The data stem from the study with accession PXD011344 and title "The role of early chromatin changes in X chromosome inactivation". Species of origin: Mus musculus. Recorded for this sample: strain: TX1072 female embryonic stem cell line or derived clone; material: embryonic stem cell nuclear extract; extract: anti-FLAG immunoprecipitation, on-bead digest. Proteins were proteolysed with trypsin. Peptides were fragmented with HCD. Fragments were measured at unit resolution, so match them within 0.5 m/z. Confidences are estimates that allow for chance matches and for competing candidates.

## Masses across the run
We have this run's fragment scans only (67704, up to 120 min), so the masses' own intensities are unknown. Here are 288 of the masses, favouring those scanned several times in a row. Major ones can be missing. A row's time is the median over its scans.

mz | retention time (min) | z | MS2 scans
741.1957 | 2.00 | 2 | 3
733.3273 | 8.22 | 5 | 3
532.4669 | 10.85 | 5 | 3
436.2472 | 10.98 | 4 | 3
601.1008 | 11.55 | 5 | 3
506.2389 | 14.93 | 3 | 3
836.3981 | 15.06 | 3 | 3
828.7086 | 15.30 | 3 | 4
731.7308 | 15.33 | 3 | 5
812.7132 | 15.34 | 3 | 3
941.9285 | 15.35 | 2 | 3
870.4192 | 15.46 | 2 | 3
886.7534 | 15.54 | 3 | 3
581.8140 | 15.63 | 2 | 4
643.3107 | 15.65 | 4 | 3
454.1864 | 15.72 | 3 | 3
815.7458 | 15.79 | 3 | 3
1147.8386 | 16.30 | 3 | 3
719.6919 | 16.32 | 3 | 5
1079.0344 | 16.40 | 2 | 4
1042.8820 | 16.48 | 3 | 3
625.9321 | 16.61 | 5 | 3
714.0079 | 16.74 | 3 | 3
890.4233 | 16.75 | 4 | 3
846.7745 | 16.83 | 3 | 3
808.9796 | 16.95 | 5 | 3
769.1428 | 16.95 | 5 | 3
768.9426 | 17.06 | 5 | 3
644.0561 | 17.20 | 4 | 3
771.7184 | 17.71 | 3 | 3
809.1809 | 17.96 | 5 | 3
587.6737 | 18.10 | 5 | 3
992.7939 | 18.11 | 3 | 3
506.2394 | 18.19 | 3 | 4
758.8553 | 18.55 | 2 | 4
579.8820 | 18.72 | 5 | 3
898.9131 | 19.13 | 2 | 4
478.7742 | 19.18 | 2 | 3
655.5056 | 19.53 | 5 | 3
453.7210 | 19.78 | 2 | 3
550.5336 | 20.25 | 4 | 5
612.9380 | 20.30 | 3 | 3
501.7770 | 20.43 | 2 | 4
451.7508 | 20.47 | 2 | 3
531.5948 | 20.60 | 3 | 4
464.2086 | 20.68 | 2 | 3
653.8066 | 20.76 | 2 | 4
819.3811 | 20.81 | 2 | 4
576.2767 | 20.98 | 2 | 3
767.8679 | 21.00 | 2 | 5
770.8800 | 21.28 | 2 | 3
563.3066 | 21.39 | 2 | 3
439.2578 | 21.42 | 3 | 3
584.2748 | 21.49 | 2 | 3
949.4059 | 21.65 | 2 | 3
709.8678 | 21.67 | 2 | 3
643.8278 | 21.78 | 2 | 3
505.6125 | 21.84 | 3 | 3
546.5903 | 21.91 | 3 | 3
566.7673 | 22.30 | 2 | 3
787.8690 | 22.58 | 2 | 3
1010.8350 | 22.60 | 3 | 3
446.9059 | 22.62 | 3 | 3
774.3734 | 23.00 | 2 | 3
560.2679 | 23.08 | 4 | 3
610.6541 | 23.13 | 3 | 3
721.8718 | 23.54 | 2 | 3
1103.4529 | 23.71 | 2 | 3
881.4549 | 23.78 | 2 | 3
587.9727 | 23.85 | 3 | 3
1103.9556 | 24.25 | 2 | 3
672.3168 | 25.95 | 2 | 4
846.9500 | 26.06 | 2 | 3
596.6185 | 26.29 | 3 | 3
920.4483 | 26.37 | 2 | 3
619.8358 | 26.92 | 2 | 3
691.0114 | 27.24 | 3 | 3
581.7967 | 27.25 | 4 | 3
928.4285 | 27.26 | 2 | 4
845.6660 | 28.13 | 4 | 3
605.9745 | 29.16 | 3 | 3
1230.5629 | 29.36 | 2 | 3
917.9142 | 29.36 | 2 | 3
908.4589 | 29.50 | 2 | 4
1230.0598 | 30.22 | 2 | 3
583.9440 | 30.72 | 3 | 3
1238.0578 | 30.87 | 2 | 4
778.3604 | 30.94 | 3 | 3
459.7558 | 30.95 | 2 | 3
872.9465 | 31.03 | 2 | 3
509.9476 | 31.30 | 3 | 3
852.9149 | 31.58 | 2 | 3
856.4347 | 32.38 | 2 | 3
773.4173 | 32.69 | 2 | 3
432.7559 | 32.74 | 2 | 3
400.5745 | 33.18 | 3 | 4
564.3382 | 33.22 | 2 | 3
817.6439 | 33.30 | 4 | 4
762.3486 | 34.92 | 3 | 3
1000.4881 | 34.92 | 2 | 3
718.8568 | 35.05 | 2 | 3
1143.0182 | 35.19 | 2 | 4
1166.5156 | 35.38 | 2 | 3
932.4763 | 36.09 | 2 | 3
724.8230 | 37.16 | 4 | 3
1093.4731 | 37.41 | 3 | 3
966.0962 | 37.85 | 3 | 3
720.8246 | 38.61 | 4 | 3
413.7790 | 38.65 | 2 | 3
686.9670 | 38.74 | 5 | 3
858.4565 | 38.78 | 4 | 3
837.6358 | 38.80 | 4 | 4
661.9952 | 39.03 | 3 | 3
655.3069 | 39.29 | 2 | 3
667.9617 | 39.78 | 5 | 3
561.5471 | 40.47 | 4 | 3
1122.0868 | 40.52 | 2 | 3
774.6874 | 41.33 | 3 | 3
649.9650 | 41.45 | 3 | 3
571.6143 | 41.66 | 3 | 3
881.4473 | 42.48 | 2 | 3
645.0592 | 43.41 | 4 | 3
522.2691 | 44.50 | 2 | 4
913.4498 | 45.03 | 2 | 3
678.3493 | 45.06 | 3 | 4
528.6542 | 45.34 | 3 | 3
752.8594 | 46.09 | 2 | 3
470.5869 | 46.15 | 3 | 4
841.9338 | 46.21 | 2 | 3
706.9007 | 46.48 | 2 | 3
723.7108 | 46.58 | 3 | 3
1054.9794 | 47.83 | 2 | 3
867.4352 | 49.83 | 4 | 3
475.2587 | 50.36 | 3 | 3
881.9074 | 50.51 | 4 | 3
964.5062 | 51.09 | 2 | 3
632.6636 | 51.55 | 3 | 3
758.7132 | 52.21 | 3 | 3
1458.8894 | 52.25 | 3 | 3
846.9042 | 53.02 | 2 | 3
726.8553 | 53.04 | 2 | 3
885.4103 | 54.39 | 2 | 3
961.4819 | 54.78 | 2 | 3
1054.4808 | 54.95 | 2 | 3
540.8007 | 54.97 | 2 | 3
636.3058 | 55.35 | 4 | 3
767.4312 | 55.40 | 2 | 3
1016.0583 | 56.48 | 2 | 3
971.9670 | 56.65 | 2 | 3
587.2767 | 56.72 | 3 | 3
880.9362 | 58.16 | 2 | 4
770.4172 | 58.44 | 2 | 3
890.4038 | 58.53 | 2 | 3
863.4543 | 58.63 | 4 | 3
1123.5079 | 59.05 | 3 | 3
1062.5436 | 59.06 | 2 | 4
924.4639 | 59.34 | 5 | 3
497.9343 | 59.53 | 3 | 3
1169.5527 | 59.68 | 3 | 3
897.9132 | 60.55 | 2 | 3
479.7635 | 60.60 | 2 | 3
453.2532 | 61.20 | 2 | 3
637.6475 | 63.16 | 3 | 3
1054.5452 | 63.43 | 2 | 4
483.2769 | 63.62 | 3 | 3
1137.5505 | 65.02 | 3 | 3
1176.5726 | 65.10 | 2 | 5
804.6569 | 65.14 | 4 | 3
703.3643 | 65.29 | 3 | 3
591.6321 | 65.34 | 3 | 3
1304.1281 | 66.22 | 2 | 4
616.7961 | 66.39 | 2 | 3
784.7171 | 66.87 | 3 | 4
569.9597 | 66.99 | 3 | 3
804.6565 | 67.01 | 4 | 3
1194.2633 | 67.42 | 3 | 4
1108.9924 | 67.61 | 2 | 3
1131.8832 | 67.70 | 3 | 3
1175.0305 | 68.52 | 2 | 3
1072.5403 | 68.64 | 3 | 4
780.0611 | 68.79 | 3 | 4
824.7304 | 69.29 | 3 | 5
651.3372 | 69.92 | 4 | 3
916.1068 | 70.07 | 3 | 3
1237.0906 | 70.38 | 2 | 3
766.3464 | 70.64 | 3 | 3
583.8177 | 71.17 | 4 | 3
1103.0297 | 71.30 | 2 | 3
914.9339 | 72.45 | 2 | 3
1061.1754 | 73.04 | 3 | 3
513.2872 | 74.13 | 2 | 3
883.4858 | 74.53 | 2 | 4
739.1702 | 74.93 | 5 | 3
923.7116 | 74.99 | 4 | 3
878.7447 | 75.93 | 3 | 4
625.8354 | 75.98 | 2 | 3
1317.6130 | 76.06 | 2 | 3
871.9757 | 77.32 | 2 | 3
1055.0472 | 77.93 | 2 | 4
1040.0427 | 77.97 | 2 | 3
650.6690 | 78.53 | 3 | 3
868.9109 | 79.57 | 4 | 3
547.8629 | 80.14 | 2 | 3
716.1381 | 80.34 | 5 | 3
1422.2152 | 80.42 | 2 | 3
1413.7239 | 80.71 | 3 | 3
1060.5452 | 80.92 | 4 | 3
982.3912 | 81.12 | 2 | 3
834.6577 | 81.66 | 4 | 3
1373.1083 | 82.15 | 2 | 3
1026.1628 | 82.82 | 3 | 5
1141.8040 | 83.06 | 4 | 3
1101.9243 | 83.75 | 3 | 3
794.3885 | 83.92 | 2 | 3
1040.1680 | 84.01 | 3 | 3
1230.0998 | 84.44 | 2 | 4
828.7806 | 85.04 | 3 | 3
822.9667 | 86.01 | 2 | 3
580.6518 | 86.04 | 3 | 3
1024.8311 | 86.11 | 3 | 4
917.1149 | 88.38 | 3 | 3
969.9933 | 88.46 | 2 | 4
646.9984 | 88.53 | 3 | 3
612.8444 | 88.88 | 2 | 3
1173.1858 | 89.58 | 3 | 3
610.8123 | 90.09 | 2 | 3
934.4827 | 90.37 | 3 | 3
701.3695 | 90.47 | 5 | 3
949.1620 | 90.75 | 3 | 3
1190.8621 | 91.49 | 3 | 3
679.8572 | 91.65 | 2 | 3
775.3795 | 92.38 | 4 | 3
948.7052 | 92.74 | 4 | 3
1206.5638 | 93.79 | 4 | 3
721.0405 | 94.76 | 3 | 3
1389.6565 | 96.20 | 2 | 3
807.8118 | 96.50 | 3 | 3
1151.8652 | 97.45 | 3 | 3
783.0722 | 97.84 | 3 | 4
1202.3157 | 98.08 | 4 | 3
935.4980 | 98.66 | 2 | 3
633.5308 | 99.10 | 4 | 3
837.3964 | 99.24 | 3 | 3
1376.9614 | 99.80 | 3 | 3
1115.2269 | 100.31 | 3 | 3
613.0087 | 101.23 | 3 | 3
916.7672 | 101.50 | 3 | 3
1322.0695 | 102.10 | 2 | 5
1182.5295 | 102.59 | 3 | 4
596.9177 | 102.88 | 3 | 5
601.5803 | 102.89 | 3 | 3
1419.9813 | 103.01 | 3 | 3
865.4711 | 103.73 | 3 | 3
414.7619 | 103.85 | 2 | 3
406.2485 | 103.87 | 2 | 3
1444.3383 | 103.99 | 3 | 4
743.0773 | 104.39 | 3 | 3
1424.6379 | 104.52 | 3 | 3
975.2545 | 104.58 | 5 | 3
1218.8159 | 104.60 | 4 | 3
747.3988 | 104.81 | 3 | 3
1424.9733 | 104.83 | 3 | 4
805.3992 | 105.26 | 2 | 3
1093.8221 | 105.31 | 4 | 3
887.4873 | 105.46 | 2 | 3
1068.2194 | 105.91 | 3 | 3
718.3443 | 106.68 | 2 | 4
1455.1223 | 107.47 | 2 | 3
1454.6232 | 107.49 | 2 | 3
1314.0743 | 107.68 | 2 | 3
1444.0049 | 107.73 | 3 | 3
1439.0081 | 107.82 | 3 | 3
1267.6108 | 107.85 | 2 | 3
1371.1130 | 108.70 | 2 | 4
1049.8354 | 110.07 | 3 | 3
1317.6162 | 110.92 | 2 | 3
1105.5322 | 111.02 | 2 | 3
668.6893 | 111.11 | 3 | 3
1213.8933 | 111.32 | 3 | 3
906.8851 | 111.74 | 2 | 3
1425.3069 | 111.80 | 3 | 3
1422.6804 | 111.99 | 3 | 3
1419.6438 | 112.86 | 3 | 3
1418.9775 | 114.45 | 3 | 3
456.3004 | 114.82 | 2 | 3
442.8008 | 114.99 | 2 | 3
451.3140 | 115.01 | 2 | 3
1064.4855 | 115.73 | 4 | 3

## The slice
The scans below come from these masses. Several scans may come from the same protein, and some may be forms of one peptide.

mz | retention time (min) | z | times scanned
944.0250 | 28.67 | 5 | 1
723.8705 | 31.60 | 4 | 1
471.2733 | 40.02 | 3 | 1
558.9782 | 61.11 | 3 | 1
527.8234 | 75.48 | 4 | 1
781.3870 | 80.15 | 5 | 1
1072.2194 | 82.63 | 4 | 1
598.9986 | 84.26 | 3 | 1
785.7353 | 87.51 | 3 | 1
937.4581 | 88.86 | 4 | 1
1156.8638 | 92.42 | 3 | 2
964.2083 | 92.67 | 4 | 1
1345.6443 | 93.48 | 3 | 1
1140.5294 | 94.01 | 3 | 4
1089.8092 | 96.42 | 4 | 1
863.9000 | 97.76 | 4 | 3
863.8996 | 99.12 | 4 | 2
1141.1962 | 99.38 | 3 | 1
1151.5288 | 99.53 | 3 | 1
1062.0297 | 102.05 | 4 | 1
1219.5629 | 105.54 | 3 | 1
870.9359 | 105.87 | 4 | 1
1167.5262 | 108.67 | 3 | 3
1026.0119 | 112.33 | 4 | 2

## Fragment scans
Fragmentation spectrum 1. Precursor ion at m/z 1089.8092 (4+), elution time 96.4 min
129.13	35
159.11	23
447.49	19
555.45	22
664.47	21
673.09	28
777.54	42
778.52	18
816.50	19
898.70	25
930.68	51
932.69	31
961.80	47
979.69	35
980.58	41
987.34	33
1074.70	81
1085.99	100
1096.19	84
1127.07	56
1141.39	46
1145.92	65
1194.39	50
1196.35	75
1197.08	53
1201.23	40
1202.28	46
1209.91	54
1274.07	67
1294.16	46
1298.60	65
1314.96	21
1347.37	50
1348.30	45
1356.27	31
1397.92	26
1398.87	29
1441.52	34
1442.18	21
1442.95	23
Ion assignments: 447.49 = y8^2, 980.58 = y9 +S, 555.45 = y10^2 +E, 930.68 = y16^2, 987.34 = y17^2 +I, 1145.92 = y19^2 +MW, 1209.91 = y20^2 +Q, 1274.07 = y21^2 +Q, 1347.37 = y22^2 +F, 898.70 = y22^3, 1397.92 = y23^2 +T, 1441.52 = y24^2 +S, 1127.07 = y29^3, 664.47 = b5, 777.54 = b6 +I, 129.13 = y1-H2O, 816.50 = b7-H2O, 673.09 = b13-H2O^2, 159.11 = immonium W, 778.52 = b6 isotope
Hits:
1) KYSVWIGGSILASLSTFQQMWISKQEYDESGPSIVHRK, probability 90%
From: Actin, cytoplasmic 1 (Actb, P60710) (or a close relative)

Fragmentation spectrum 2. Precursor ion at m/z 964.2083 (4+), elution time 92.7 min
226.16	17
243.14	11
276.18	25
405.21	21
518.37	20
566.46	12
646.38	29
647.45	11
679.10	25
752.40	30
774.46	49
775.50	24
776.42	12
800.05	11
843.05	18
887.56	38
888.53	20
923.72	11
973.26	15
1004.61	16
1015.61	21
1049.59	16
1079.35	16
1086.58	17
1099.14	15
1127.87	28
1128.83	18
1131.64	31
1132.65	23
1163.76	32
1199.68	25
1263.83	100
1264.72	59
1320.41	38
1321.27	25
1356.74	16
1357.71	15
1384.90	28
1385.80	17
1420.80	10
Ion assignments: 276.18 = y2 +TR, 405.21 = y3 +E, 518.37 = y4 +I, 646.38 = y5 +Q, 774.46 = y6 +Q, 887.56 = y7 +L, 1015.61 = y8 +Q, 1086.58 = y9 +A, 1099.14 = b18^2, 1163.76 = b19^2 +E, 800.05 = b20^3 +A, 1263.83 = b21^2 +E, 843.05 = b21^3, 1320.41 = b22^2 +L, 1384.90 = b23^2 +E, 923.72 = b23^3, 647.45 = y5 isotope, 775.50 = y6 isotope, 888.53 = y7 isotope
Hits:
1) AENTQEELREFQEGSREYEAELEAQLQQIETR, probability 90%
From: Nuclear distribution protein nudE homolog 1 (Nde1, Q9CZA6)

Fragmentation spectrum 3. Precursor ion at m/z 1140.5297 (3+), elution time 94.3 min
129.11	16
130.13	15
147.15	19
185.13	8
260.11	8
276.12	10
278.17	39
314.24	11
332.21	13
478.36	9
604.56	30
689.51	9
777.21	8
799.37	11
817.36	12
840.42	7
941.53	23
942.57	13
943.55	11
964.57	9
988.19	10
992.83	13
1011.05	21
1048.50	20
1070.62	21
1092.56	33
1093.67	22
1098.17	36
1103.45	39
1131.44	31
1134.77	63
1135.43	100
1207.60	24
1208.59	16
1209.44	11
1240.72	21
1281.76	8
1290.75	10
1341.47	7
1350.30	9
Ion assignments: none made
Hits: no peptide assigned

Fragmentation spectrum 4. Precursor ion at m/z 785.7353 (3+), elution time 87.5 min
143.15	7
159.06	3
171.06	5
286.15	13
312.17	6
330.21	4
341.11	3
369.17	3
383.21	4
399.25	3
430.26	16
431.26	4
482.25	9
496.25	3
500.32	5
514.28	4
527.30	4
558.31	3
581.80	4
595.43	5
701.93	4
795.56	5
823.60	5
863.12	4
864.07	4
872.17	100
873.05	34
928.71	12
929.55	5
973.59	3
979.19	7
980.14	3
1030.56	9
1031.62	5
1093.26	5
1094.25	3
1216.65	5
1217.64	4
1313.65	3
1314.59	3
Ion assignments: 430.26 = y4, 558.31 = y5 +K, 973.59 = y9, 1030.56 = y10 +G, 1216.65 = y11 +W, 701.93 = y13^2 +GE, 823.60 = y15^2 +GW, 872.17 = y16^2 +P, 928.71 = y17^2 +L, 979.19 = y18^2 +T, 1093.26 = y20^2 +DL, 171.06 = b2 +AV, 286.15 = b3 +D, 399.25 = b4 +L, 500.32 = b5 +T, 863.12 = y16-H2O^2, 482.25 = b5-H2O, 595.43 = b6-H2O, 143.15 = a2, 159.06 = immonium W, 431.26 = y4 isotope, 1031.62 = y10 isotope, 1217.64 = y11 isotope
Hits:
1) AVDLTLPGWGEWGGMNLKPSAR, probability 99%
From: U3 small nucleolar RNA-associated protein 14 homolog A (Utp14a, Q640M1)

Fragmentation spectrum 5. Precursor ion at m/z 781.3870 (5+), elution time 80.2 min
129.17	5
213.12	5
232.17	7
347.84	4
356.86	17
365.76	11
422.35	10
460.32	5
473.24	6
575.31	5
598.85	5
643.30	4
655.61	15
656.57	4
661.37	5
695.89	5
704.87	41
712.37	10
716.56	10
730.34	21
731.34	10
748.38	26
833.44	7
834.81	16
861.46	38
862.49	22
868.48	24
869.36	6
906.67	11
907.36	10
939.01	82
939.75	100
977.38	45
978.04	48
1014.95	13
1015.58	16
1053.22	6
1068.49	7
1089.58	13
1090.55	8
Ion assignments: 232.17 = y2 +GR, 460.32 = y4 +VE, 575.31 = y5 +D, 712.37 = y6 +H, 356.86 = y6^2, 1068.49 = y9 +DQI, 598.85 = y10^2 +K, 655.61 = y11^2 +L, 695.89 = y17^3, 834.81 = y21^3, 868.48 = y22^3 +T, 906.67 = y23^3 +D, 939.01 = y24^3 +P, 977.38 = y25^3 +D, 1014.95 = y26^3 +I, 473.24 = b5, 661.37 = b7 +TS, 748.38 = b8 +S, 861.46 = b9 +L, 1089.58 = b11 +ID, 643.30 = b7-H2O, 730.34 = b8-H2O, 365.76 = b8-H2O^2, 422.35 = b9-H2O^2, 129.17 = a1, 833.44 = a9, 862.49 = b9 isotope, 1090.55 = b11 isotope
Hits:
1) RGSGDTSSLIDPDTSLSELRDIYDLKDQIHDVEGR, probability 99%
From: Leucine-rich repeat flightless-interacting protein 2 (Lrrfip2, A0A668KLE1)

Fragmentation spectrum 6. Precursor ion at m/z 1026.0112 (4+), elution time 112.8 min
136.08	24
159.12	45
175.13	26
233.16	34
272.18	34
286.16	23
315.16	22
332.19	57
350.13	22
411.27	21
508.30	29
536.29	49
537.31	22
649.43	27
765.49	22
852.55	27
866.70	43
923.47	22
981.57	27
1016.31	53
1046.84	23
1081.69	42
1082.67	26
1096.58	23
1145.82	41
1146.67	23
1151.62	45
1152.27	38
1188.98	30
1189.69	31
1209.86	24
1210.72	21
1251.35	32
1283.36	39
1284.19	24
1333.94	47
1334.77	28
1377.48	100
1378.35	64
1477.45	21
Ion assignments: 175.13 = y1 +R, 411.27 = y3 +VH, 765.49 = y7, 852.55 = y8 +S, 981.57 = y9 +E, 1096.58 = y10 +D, 866.70 = y15^2, 1016.31 = y17^2 +WI, 1081.69 = y18^2 +M, 1145.82 = y19^2 +Q, 1209.86 = y20^2 +Q, 1283.36 = y21^2 +F, 1333.94 = y22^2 +T, 1377.48 = y23^2 +S, 1477.45 = y25^2 +SL, 1046.84 = y27^3 +LA, 1151.62 = y31^3, 1188.98 = y32^3 +I, 1251.35 = y33^3 +W, 350.13 = b3 +YSV, 536.29 = b4 +W, 649.43 = b5 +I, 233.16 = b2-H2O, 332.19 = b3-H2O, 508.30 = a4, 136.08 = immonium Y, 159.12 = immonium W, 537.31 = b4 isotope
Hits:
1) YSVWIGGSILASLSTFQQMWISKQEYDESGPSIVHR at M+1, probability 55%
2) YSVWIGGSILASLSTFQQMWISKQ[Deamidated]EYDESGPSIVHR, probability 25%
3) anything else, probability 20%
From: Actin, cytoplasmic 1 (Actb, P60710) (or a close relative)

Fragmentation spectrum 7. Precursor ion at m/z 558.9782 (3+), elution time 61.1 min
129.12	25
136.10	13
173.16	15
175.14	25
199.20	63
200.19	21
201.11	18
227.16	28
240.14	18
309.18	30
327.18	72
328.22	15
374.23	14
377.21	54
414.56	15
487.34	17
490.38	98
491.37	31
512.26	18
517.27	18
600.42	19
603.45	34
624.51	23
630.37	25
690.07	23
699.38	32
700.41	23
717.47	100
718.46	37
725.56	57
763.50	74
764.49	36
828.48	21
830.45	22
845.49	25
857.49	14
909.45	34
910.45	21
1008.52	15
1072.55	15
Ion assignments: 175.14 = y1 +R, 377.21 = y3 +TT, 490.38 = y4 +L, 603.45 = y5 +L, 717.47 = y6 +N, 845.49 = y7 +Q, 517.27 = b4, 630.37 = b5 +I, 830.45 = b7 +SL, 1072.55 = b9 +QN, 828.48 = y7-NH3, 240.14 = b2-H2O, 699.38 = b6-H2O, 491.37 = y4 isotope, 718.46 = y6 isotope
Hits:
1) KEQMISLQNLLTTR, probability 99%
From: U3 small nucleolar RNA-associated protein 14 homolog A (Utp14a, Q640M1)

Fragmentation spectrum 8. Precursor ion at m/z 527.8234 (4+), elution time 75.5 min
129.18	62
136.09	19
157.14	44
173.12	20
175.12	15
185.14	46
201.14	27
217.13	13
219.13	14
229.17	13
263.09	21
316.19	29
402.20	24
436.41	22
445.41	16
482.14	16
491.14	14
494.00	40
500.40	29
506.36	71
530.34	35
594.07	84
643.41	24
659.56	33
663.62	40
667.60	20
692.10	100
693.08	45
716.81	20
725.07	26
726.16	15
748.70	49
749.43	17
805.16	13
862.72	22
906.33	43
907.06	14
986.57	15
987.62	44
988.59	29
Ion assignments: 445.41 = y4, 402.20 = y8^2, 987.62 = y10 +PS, 663.62 = y13^2 +PLK, 692.10 = y14^2 +G, 748.70 = y15^2 +L, 805.16 = y16^2 +L, 862.72 = y17^2 +D, 906.33 = y18^2 +S, 185.14 = b2 +LA, 500.40 = b5 +LSD, 129.18 = y1-H2O, 482.14 = b5-H2O, 157.14 = a2, 988.59 = y10 isotope
Hits:
1) LALSDLLGPLKPSSSLAAVKK, probability 99%
From: U3 small nucleolar RNA-associated protein 14 homolog A (Utp14a, Q640M1)

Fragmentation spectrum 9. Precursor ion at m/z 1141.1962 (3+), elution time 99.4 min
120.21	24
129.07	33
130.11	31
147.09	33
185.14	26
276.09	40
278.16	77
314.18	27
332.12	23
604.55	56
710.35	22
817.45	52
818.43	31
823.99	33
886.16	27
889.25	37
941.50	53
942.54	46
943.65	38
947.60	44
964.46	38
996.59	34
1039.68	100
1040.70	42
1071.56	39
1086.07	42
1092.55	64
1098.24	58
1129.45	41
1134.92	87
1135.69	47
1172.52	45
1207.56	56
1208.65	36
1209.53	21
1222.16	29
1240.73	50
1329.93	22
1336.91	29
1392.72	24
Ion assignments: 147.09 = y1 +K, 278.16 = y2 +M, 942.54 = y8, 1071.56 = y9 +E, 1208.65 = y10 +H, 817.45 = b7, 964.46 = b8 +F, 1092.55 = b9 +Q, 1240.73 = b22^2, 129.07 = y1-H2O, 276.09 = a2, 710.35 = y19-H2O^3 or y19-NH3^3, 120.21 = immonium F, 818.43 = b7 isotope, 1209.53 = y10 isotope
Hits:
1) FRCPEALFQPSFLGMESCGIHETTFN[Deamidated]SIMK, probability 75%
2) anything else, probability 25%
From: Actin, cytoplasmic 1 (Actb, P60710) (or a close relative), if the peptide is right

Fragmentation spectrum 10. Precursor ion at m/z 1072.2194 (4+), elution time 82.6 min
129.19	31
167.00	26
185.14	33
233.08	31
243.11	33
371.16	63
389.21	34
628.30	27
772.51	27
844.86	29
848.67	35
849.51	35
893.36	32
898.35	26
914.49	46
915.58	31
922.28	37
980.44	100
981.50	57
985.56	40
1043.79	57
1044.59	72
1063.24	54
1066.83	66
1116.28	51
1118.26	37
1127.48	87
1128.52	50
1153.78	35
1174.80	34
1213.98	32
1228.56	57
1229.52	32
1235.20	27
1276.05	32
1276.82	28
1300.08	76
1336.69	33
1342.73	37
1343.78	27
Ion assignments: 389.21 = y3 +LEK, 893.36 = y7, 980.44 = y8 +S, 1127.48 = y9 +F, 1228.56 = y10 +T, 1276.05 = y33^3, 129.19 = y1-H2O, 243.11 = b2-H2O, 371.16 = b3-H2O, 233.08 = a2, 981.50 = y8 isotope, 1128.52 = y9 isotope, 1229.52 = y10 isotope
Hits:
1) EMQADDELLHPVGPDDKITETEEDSDFTFSDEEMLEK at M+1, probability 60%
2) anything else, probability 40%
From: Serine/threonine-protein kinase RIO2 (Riok2, Q9CQS5), if the peptide is right

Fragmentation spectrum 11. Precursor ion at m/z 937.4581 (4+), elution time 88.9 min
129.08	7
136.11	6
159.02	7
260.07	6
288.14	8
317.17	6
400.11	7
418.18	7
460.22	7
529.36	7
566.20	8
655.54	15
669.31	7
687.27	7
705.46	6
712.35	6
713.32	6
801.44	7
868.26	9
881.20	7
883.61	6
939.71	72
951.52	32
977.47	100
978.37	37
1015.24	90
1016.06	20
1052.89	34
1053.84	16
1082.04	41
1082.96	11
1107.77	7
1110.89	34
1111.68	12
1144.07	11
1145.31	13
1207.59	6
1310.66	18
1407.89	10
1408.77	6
Against scan 5, this peptide measures about 156.10 Da lighter. The peaks in common include that scan's y4, y6, y11^2, y22^3 and y25^3. Moved by the same mass: that scan's b5 to 317.17 (b4 here), b9 to 705.46 (b8 here).
Ion assignments: 460.22 = y4, 288.14 = y5^2 +D, 712.35 = y6 +H, 655.54 = y11^2, 1107.77 = y18^2, 1207.59 = y20^2 +LS, 868.26 = y22^3 +TS, 1407.89 = y24^2 +PD, 977.47 = y25^3 +D, 1052.89 = y27^3 +LI, 1082.04 = y28^3 +S, 1110.89 = y29^3 +S, 317.17 = b4, 159.02 = b4^2, 418.18 = b5 +T, 705.46 = b8 +SSL, 1145.31 = b12, 400.11 = b5-H2O, 687.27 = b8-H2O, 1015.24 = y26^3 or b20-H2O^2, 136.11 = immonium Y
Hits:
1) GSGDTSSLIDPDTSLSELRDIYDLKDQIHDVEGR, probability 90%
From: Leucine-rich repeat flightless-interacting protein 2 (Lrrfip2, A0A668KLE1)

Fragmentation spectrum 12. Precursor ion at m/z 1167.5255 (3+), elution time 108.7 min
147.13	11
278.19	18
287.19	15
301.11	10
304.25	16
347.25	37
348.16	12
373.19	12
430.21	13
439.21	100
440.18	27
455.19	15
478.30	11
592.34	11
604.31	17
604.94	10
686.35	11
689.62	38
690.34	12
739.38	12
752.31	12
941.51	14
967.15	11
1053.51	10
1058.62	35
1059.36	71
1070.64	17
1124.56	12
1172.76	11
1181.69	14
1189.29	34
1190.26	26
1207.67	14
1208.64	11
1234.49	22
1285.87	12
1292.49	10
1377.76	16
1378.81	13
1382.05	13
Ion assignments: 147.13 = y1 +K, 278.19 = y2 +M, 478.30 = y4 +SI, 592.34 = y5 +N, 739.38 = y6 +F, 941.51 = y8 +TT, 1070.64 = y9 +E, 1207.67 = y10 +H, 1377.76 = y12 +GI, 689.62 = y12^2, 304.25 = b2 +FR, 752.31 = b12^2, 1382.05 = b24^2, 373.19 = y3-H2O, 287.19 = b2-NH3, 686.35 = b6-H2O, 604.31 = y10^2 or y16-H2O^3, 1053.51 = y9-NH3 or b18-H2O^2, 1208.64 = y10 isotope, 1378.81 = y12 isotope
Hits:
1) FRCPEALFQPS[Phospho]FLGMESCGIHETTFNSIMK, probability 45%
2) FRCPEALFQPSFLGMES[Phospho]CGIHETTFNSIMK, probability 15%
3) anything else, probability 40%
From: Actin, cytoplasmic 1 (Actb, P60710) (or a close relative), if the peptide is right

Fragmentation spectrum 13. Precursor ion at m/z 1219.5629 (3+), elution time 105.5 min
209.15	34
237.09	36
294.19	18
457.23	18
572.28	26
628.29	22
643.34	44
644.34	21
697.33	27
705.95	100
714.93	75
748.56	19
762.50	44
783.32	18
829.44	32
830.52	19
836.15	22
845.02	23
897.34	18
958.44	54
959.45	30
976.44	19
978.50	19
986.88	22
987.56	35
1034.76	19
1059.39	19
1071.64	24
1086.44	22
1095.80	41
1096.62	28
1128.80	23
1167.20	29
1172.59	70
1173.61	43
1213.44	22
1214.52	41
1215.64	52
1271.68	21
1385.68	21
Ion assignments: none made
Hits: unidentified

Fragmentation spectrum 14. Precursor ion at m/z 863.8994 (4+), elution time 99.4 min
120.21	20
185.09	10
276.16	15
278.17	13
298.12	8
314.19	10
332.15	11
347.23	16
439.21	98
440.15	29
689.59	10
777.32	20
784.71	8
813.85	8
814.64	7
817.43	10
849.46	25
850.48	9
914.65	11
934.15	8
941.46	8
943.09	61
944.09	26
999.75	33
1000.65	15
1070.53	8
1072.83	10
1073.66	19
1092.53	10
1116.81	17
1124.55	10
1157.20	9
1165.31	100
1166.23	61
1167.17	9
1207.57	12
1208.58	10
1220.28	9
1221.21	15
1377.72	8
Ion assignments: 278.17 = y2 +MK, 941.46 = y8, 1070.53 = y9 +E, 1207.57 = y10 +H, 1377.72 = y12 +GI, 689.59 = y12^2, 914.65 = y16^2, 943.09 = y17^2 +G, 999.75 = y18^2 +L, 1072.83 = y19^2 +F, 1116.81 = y20^2 +S, 1165.31 = y21^2 +P, 777.32 = y21^3, 439.21 = b3 +FRC[Dioxidation], 849.46 = b7, 1124.55 = b9 +FQ, 934.15 = y17-H2O^2, 1220.28 = y22-H2O^2, 276.16 = a2, 784.71 = y14^2 or b13^2, 440.15 = b3 isotope, 850.48 = b7 isotope, 1208.58 = y10 isotope
Hits:
1) FRC[Dioxidation]PEALFQPSFLGMESCGIHETTFNSIMK, probability 35%
2) anything else, probability 65%
From: Actin, cytoplasmic 1 (Actb, P60710) (or a close relative), if the peptide is right

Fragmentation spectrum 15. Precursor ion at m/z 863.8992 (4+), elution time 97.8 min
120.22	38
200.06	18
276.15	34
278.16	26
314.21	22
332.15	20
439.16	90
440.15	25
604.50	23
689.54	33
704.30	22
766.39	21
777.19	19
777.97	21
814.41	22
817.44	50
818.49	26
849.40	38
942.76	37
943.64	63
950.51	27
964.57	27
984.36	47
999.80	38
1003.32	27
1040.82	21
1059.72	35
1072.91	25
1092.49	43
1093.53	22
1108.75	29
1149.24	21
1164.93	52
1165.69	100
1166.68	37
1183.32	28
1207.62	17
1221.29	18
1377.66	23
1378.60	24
Ion assignments: 278.16 = y2 +MK, 1207.62 = y10, 604.50 = y10^2, 1377.66 = y12 +GI, 689.54 = y12^2, 704.30 = b6, 817.44 = b7 +L, 964.57 = b8 +F, 1092.49 = b9 +Q, 777.19 = b13^2, 943.64 = b16^2 +GM[Oxidation]E, 1183.32 = b21-H2O^2, 276.15 = a2, 120.22 = immonium F, 818.49 = b7 isotope, 1093.53 = b9 isotope, 1378.60 = y12 isotope
Hits:
1) FRCPEALFQP[Oxidation]SFLGM[Oxidation]ESCGIHETTFNSIMK, probability 35%
2) anything else, probability 65%
From: Actin, cytoplasmic 1 (Actb, P60710) (or a close relative), if the peptide is right

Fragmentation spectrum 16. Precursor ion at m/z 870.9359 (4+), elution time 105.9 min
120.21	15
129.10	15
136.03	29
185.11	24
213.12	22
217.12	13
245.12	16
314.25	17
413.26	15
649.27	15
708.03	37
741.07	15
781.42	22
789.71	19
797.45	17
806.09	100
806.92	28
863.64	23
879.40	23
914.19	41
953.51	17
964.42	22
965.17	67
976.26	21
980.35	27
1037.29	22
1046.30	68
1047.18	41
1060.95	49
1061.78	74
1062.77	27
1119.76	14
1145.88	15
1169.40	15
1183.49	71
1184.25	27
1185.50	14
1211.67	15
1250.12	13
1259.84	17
Ion assignments: 708.03 = y13^2, 806.09 = y15^2 +PV, 863.64 = y16^2 +D, 914.19 = y17^2 +T, 964.42 = y18^2 +T, 1046.30 = y19^2 +Y, 1211.67 = y22^2 +DCL, 213.12 = b2 +LV, 413.26 = b4 +AE, 781.42 = b8-H2O, 185.11 = a2, 120.21 = immonium F, 136.03 = immonium Y
Hits:
1) LVAEISSVFLDCLYTTDPVTQGNQMNGSPKPR, probability 90%
From: Sphingosine-1-phosphate lyase 1 (Sgpl1, Q8R0X7)

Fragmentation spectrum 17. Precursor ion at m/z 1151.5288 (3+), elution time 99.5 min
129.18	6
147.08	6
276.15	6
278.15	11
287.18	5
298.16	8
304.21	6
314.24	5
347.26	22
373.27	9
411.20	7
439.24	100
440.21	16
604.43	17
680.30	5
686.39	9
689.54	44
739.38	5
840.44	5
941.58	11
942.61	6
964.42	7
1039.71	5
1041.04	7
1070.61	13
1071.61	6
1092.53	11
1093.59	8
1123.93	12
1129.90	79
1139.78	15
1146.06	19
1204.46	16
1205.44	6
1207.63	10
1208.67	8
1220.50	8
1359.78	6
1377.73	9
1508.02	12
Ion assignments: 147.08 = y1 +K, 278.15 = y2 +M, 739.38 = y6, 840.44 = y7 +T, 941.58 = y8 +T, 1070.61 = y9 +E, 1207.63 = y10 +H, 604.43 = y10^2, 1377.73 = y12 +GI, 689.54 = y12^2, 304.21 = b2 +FR, 964.42 = b8, 1092.53 = b9 +Q, 129.18 = y1-H2O, 373.27 = y3-H2O, 1359.78 = y12-H2O, 287.18 = b2-NH3, 686.39 = b6-H2O, 276.15 = a2, 942.61 = y8 isotope, 1071.61 = y9 isotope, 1093.59 = b9 isotope, 1208.67 = y10 isotope
Hits:
1) FRCPEALFQPSFLGMESC[Dioxidation]GIHETTFNSIMK, probability 25%
2) FRCPEALFQPSFLGM[Dioxidation]ESCGIHETTFNSIMK, probability 10%
3) anything else, probability 65%
From: Actin, cytoplasmic 1 (Actb, P60710) (or a close relative), if the peptide is right

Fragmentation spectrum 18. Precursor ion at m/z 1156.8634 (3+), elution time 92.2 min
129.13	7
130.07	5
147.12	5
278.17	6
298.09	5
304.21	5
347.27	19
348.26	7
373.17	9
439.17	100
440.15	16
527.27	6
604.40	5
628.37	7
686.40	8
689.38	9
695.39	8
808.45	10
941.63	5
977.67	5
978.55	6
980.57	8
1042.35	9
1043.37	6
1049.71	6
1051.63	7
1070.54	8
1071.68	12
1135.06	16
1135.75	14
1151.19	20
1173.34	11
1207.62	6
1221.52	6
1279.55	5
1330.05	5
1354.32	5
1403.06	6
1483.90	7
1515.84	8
Ion assignments: 147.12 = y1 +K, 278.17 = y2 +M, 941.63 = y8, 1070.54 = y9 +E, 1207.62 = y10 +H, 604.40 = y10^2, 689.38 = y12^2 +GI, 1173.34 = y21^2, 1403.06 = y25^2, 1515.84 = y27^2 +PE, 304.21 = b2 +FR, 439.17 = b3 +C[Dioxidation], 1221.52 = b10, 129.13 = y1-H2O, 373.17 = y3-H2O, 1151.19 = precursor-H2O^3, 440.15 = b3 isotope
Hits:
1) FRC[Dioxidation]PEALFQPSFLGM[Oxidation]ESCGIHETTFNSIMK, probability 30%
2) anything else, probability 70%
From: Actin, cytoplasmic 1 (Actb, P60710) (or a close relative), if the peptide is right

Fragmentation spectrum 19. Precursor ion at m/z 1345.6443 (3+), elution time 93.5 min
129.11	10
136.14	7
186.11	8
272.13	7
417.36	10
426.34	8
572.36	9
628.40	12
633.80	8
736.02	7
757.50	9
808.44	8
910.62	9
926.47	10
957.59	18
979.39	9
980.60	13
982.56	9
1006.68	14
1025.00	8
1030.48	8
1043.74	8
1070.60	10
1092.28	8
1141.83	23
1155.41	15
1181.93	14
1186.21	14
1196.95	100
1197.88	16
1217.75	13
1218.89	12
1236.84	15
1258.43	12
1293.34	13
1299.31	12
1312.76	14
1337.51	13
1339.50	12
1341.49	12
Ion assignments: none made
Hits: no reliable match

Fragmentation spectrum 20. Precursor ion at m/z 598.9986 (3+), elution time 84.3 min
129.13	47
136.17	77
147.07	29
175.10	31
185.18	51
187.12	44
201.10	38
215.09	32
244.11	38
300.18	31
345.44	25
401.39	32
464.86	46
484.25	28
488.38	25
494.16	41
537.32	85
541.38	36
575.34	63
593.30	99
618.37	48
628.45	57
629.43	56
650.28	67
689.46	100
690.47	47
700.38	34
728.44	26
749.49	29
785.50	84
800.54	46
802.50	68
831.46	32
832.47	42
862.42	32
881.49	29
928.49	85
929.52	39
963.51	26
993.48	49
Ion assignments: 147.07 = y1 +K, 618.37 = y6, 689.46 = y7 +A, 345.44 = y7^2, 802.50 = y8 +I, 494.16 = b4, 993.48 = b9, 129.13 = y1-H2O, 488.38 = b9-H2O^2, 690.47 = y7 isotope
Hits:
1) NHEIVPCSLIASIASLK, probability 90%
From: Serine/threonine-protein kinase RIO2 (Riok2, Q9CQS5)

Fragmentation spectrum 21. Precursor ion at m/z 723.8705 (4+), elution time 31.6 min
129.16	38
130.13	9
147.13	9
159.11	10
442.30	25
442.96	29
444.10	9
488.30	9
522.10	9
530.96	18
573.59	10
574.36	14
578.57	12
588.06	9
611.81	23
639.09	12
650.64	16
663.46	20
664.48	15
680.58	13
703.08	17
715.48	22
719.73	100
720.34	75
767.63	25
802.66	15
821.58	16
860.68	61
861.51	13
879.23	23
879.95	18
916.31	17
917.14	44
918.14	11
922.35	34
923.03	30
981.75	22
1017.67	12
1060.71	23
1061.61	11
Ion assignments: none made
Hits: unassigned

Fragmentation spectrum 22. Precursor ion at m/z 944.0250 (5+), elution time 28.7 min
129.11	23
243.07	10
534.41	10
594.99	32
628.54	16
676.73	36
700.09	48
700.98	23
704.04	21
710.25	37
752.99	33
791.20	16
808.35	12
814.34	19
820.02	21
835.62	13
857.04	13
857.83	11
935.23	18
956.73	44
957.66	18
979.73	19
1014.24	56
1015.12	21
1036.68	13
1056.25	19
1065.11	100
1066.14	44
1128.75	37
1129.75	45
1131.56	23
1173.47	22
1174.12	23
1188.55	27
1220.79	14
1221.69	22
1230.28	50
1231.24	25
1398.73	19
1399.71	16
Ion assignments: none made
Hits: no reliable match

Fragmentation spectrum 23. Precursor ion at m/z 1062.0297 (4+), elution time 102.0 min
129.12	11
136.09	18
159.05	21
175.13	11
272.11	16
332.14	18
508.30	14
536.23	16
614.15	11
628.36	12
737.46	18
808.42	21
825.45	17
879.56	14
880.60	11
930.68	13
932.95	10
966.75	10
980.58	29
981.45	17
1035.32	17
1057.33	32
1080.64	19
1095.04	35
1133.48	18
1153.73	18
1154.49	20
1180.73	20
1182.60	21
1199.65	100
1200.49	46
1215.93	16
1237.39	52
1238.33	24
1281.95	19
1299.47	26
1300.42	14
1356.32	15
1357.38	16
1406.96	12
Ion assignments: 980.58 = y9, 1080.64 = y18^2, 1154.49 = y19^2 +M[Oxidation], 1281.95 = y21^2 +QQ, 1057.33 = y27^3, 1095.04 = y28^3 +L, 1180.73 = y31^3 +GSI, 1199.65 = y32^3 +G, 1299.47 = y34^3 +WI, 536.23 = b4, 129.12 = y1-H2O, 332.14 = b3-H2O, 508.30 = a4, 136.09 = immonium Y, 159.05 = immonium W, 981.45 = y9 isotope
Hits:
1) YSVWIGGSILASLSTFQQM[Oxidation]WISKQ[Deamidated]EYDESGPSIVHRK, probability 30%
2) YSVWIGGSILASLSTFQQ[Deamidated]M[Oxidation]WISKQEYDESGPSIVHRK, probability 15%
3) YSVWIGGSILASLSTFQQM[Oxidation]WISKQEYDESGPSIVHR[Deamidated]K, probability 15%
4) YSVWIGGSILASLSTFQ[Deamidated]QM[Oxidation]WISKQEYDESGPSIVHRK, probability 10%
5) anything else, probability 30%
From: Actin, cytoplasmic 1 (Actb, P60710) (or a close relative), if the peptide is right

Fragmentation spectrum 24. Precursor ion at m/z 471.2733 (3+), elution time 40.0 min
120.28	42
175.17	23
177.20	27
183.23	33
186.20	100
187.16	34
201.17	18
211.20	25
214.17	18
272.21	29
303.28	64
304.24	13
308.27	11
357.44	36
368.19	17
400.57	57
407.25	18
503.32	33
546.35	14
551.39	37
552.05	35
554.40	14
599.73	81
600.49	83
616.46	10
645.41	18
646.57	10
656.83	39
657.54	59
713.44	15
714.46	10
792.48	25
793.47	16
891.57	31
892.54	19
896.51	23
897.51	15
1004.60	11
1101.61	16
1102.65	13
Ion assignments: 175.17 = y1 +R, 303.28 = y2 +K, 546.35 = y4 +QD, 645.41 = y5 +V, 792.48 = y6 +F, 891.57 = y7 +V, 1004.60 = y8 +I, 1101.61 = y9 +P, 551.39 = y9^2, 368.19 = y9^3, 599.73 = y10^2 +P, 400.57 = y10^3, 214.17 = b2 +NV, 186.20 = a2, 120.28 = immonium F, 646.57 = y5 isotope, 793.47 = y6 isotope, 892.54 = y7 isotope, 1102.65 = y9 isotope
Hits:
1) NVPPIVFVQDKR, probability 99%
From: Putative ribosome-binding factor A, mitochondrial (Rbfa, Q6P3B9)

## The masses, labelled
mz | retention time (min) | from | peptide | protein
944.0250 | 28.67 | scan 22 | unassigned | -
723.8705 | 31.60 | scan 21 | unassigned | -
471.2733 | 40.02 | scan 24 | NVPPIVFVQDKR | Rbfa
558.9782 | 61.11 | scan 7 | KEQMISLQNLLTTR | Utp14a
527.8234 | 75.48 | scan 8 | LALSDLLGPLKPSSSLAAVKK | Utp14a
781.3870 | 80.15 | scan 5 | RGSGDTSSLIDPDTSLSELRDIYDLKDQIHDVEGR | Lrrfip2
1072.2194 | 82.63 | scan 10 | EMQADDELLHPVGPDDKITETEEDSDFTFSDEEMLEK at M+1 (uncertain) | Riok2, if the peptide is right
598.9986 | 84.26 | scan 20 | NHEIVPCSLIASIASLK | Riok2
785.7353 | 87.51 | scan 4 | AVDLTLPGWGEWGGMNLKPSAR | Utp14a
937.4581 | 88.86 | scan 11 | GSGDTSSLIDPDTSLSELRDIYDLKDQIHDVEGR | Lrrfip2
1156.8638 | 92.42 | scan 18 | FRC[Dioxidation]PEALFQPSFLGM[Oxidation]ESCGIHETTFNSIMK (only a guess) | Actb (or a close relative), if the peptide is right
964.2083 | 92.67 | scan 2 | AENTQEELREFQEGSREYEAELEAQLQQIETR | Nde1
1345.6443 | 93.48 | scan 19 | unassigned | -
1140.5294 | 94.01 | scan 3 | unassigned | -
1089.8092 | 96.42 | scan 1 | KYSVWIGGSILASLSTFQQMWISKQEYDESGPSIVHRK | Actb (or a close relative)
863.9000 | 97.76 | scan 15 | FRCPEALFQP[Oxidation]SFLGM[Oxidation]ESCGIHETTFNSIMK (only a guess) | Actb (or a close relative), if the peptide is right
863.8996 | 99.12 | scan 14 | FRC[Dioxidation]PEALFQPSFLGMESCGIHETTFNSIMK (only a guess) | Actb (or a close relative), if the peptide is right
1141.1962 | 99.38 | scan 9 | FRCPEALFQPSFLGMESCGIHETTFN[Deamidated]SIMK (uncertain) | Actb (or a close relative), if the peptide is right
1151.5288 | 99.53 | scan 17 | FRCPEALFQPSFLGMESC[Dioxidation]GIHETTFNSIMK (only a guess) | Actb (or a close relative), if the peptide is right
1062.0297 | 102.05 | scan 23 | YSVWIGGSILASLSTFQQM[Oxidation]WISKQ[Deamidated]EYDESGPSIVHRK (only a guess) | Actb (or a close relative), if the peptide is right
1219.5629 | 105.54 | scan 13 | unassigned | -
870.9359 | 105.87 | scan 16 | LVAEISSVFLDCLYTTDPVTQGNQMNGSPKPR | Sgpl1
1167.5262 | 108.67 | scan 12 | FRCPEALFQPS[Phospho]FLGMESCGIHETTFNSIMK (only a guess) | Actb (or a close relative), if the peptide is right
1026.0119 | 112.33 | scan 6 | YSVWIGGSILASLSTFQQMWISKQEYDESGPSIVHR at M+1 (uncertain) | Actb (or a close relative)

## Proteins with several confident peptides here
- Scans 1 and 6: 2 peptides of Actin, cytoplasmic 1 (Actb, P60710). These scans cover residues 336-373 of its 375 residues. Each could also come from a close relative. Scans 9, 12, 14, 15, 17, 18 and 23 may belong here too.
- Scans 4, 7 and 8: 3 peptides of U3 small nucleolar RNA-associated protein 14 homolog A (Utp14a, Q640M1). These scans cover residues 85-105, 551-564 and 620-641 of its 767 residues.
- Scans 5 and 11: 2 peptides of Leucine-rich repeat flightless-interacting protein 2 (Lrrfip2, A0A668KLE1). These scans cover residues 327-361 of its 722 residues.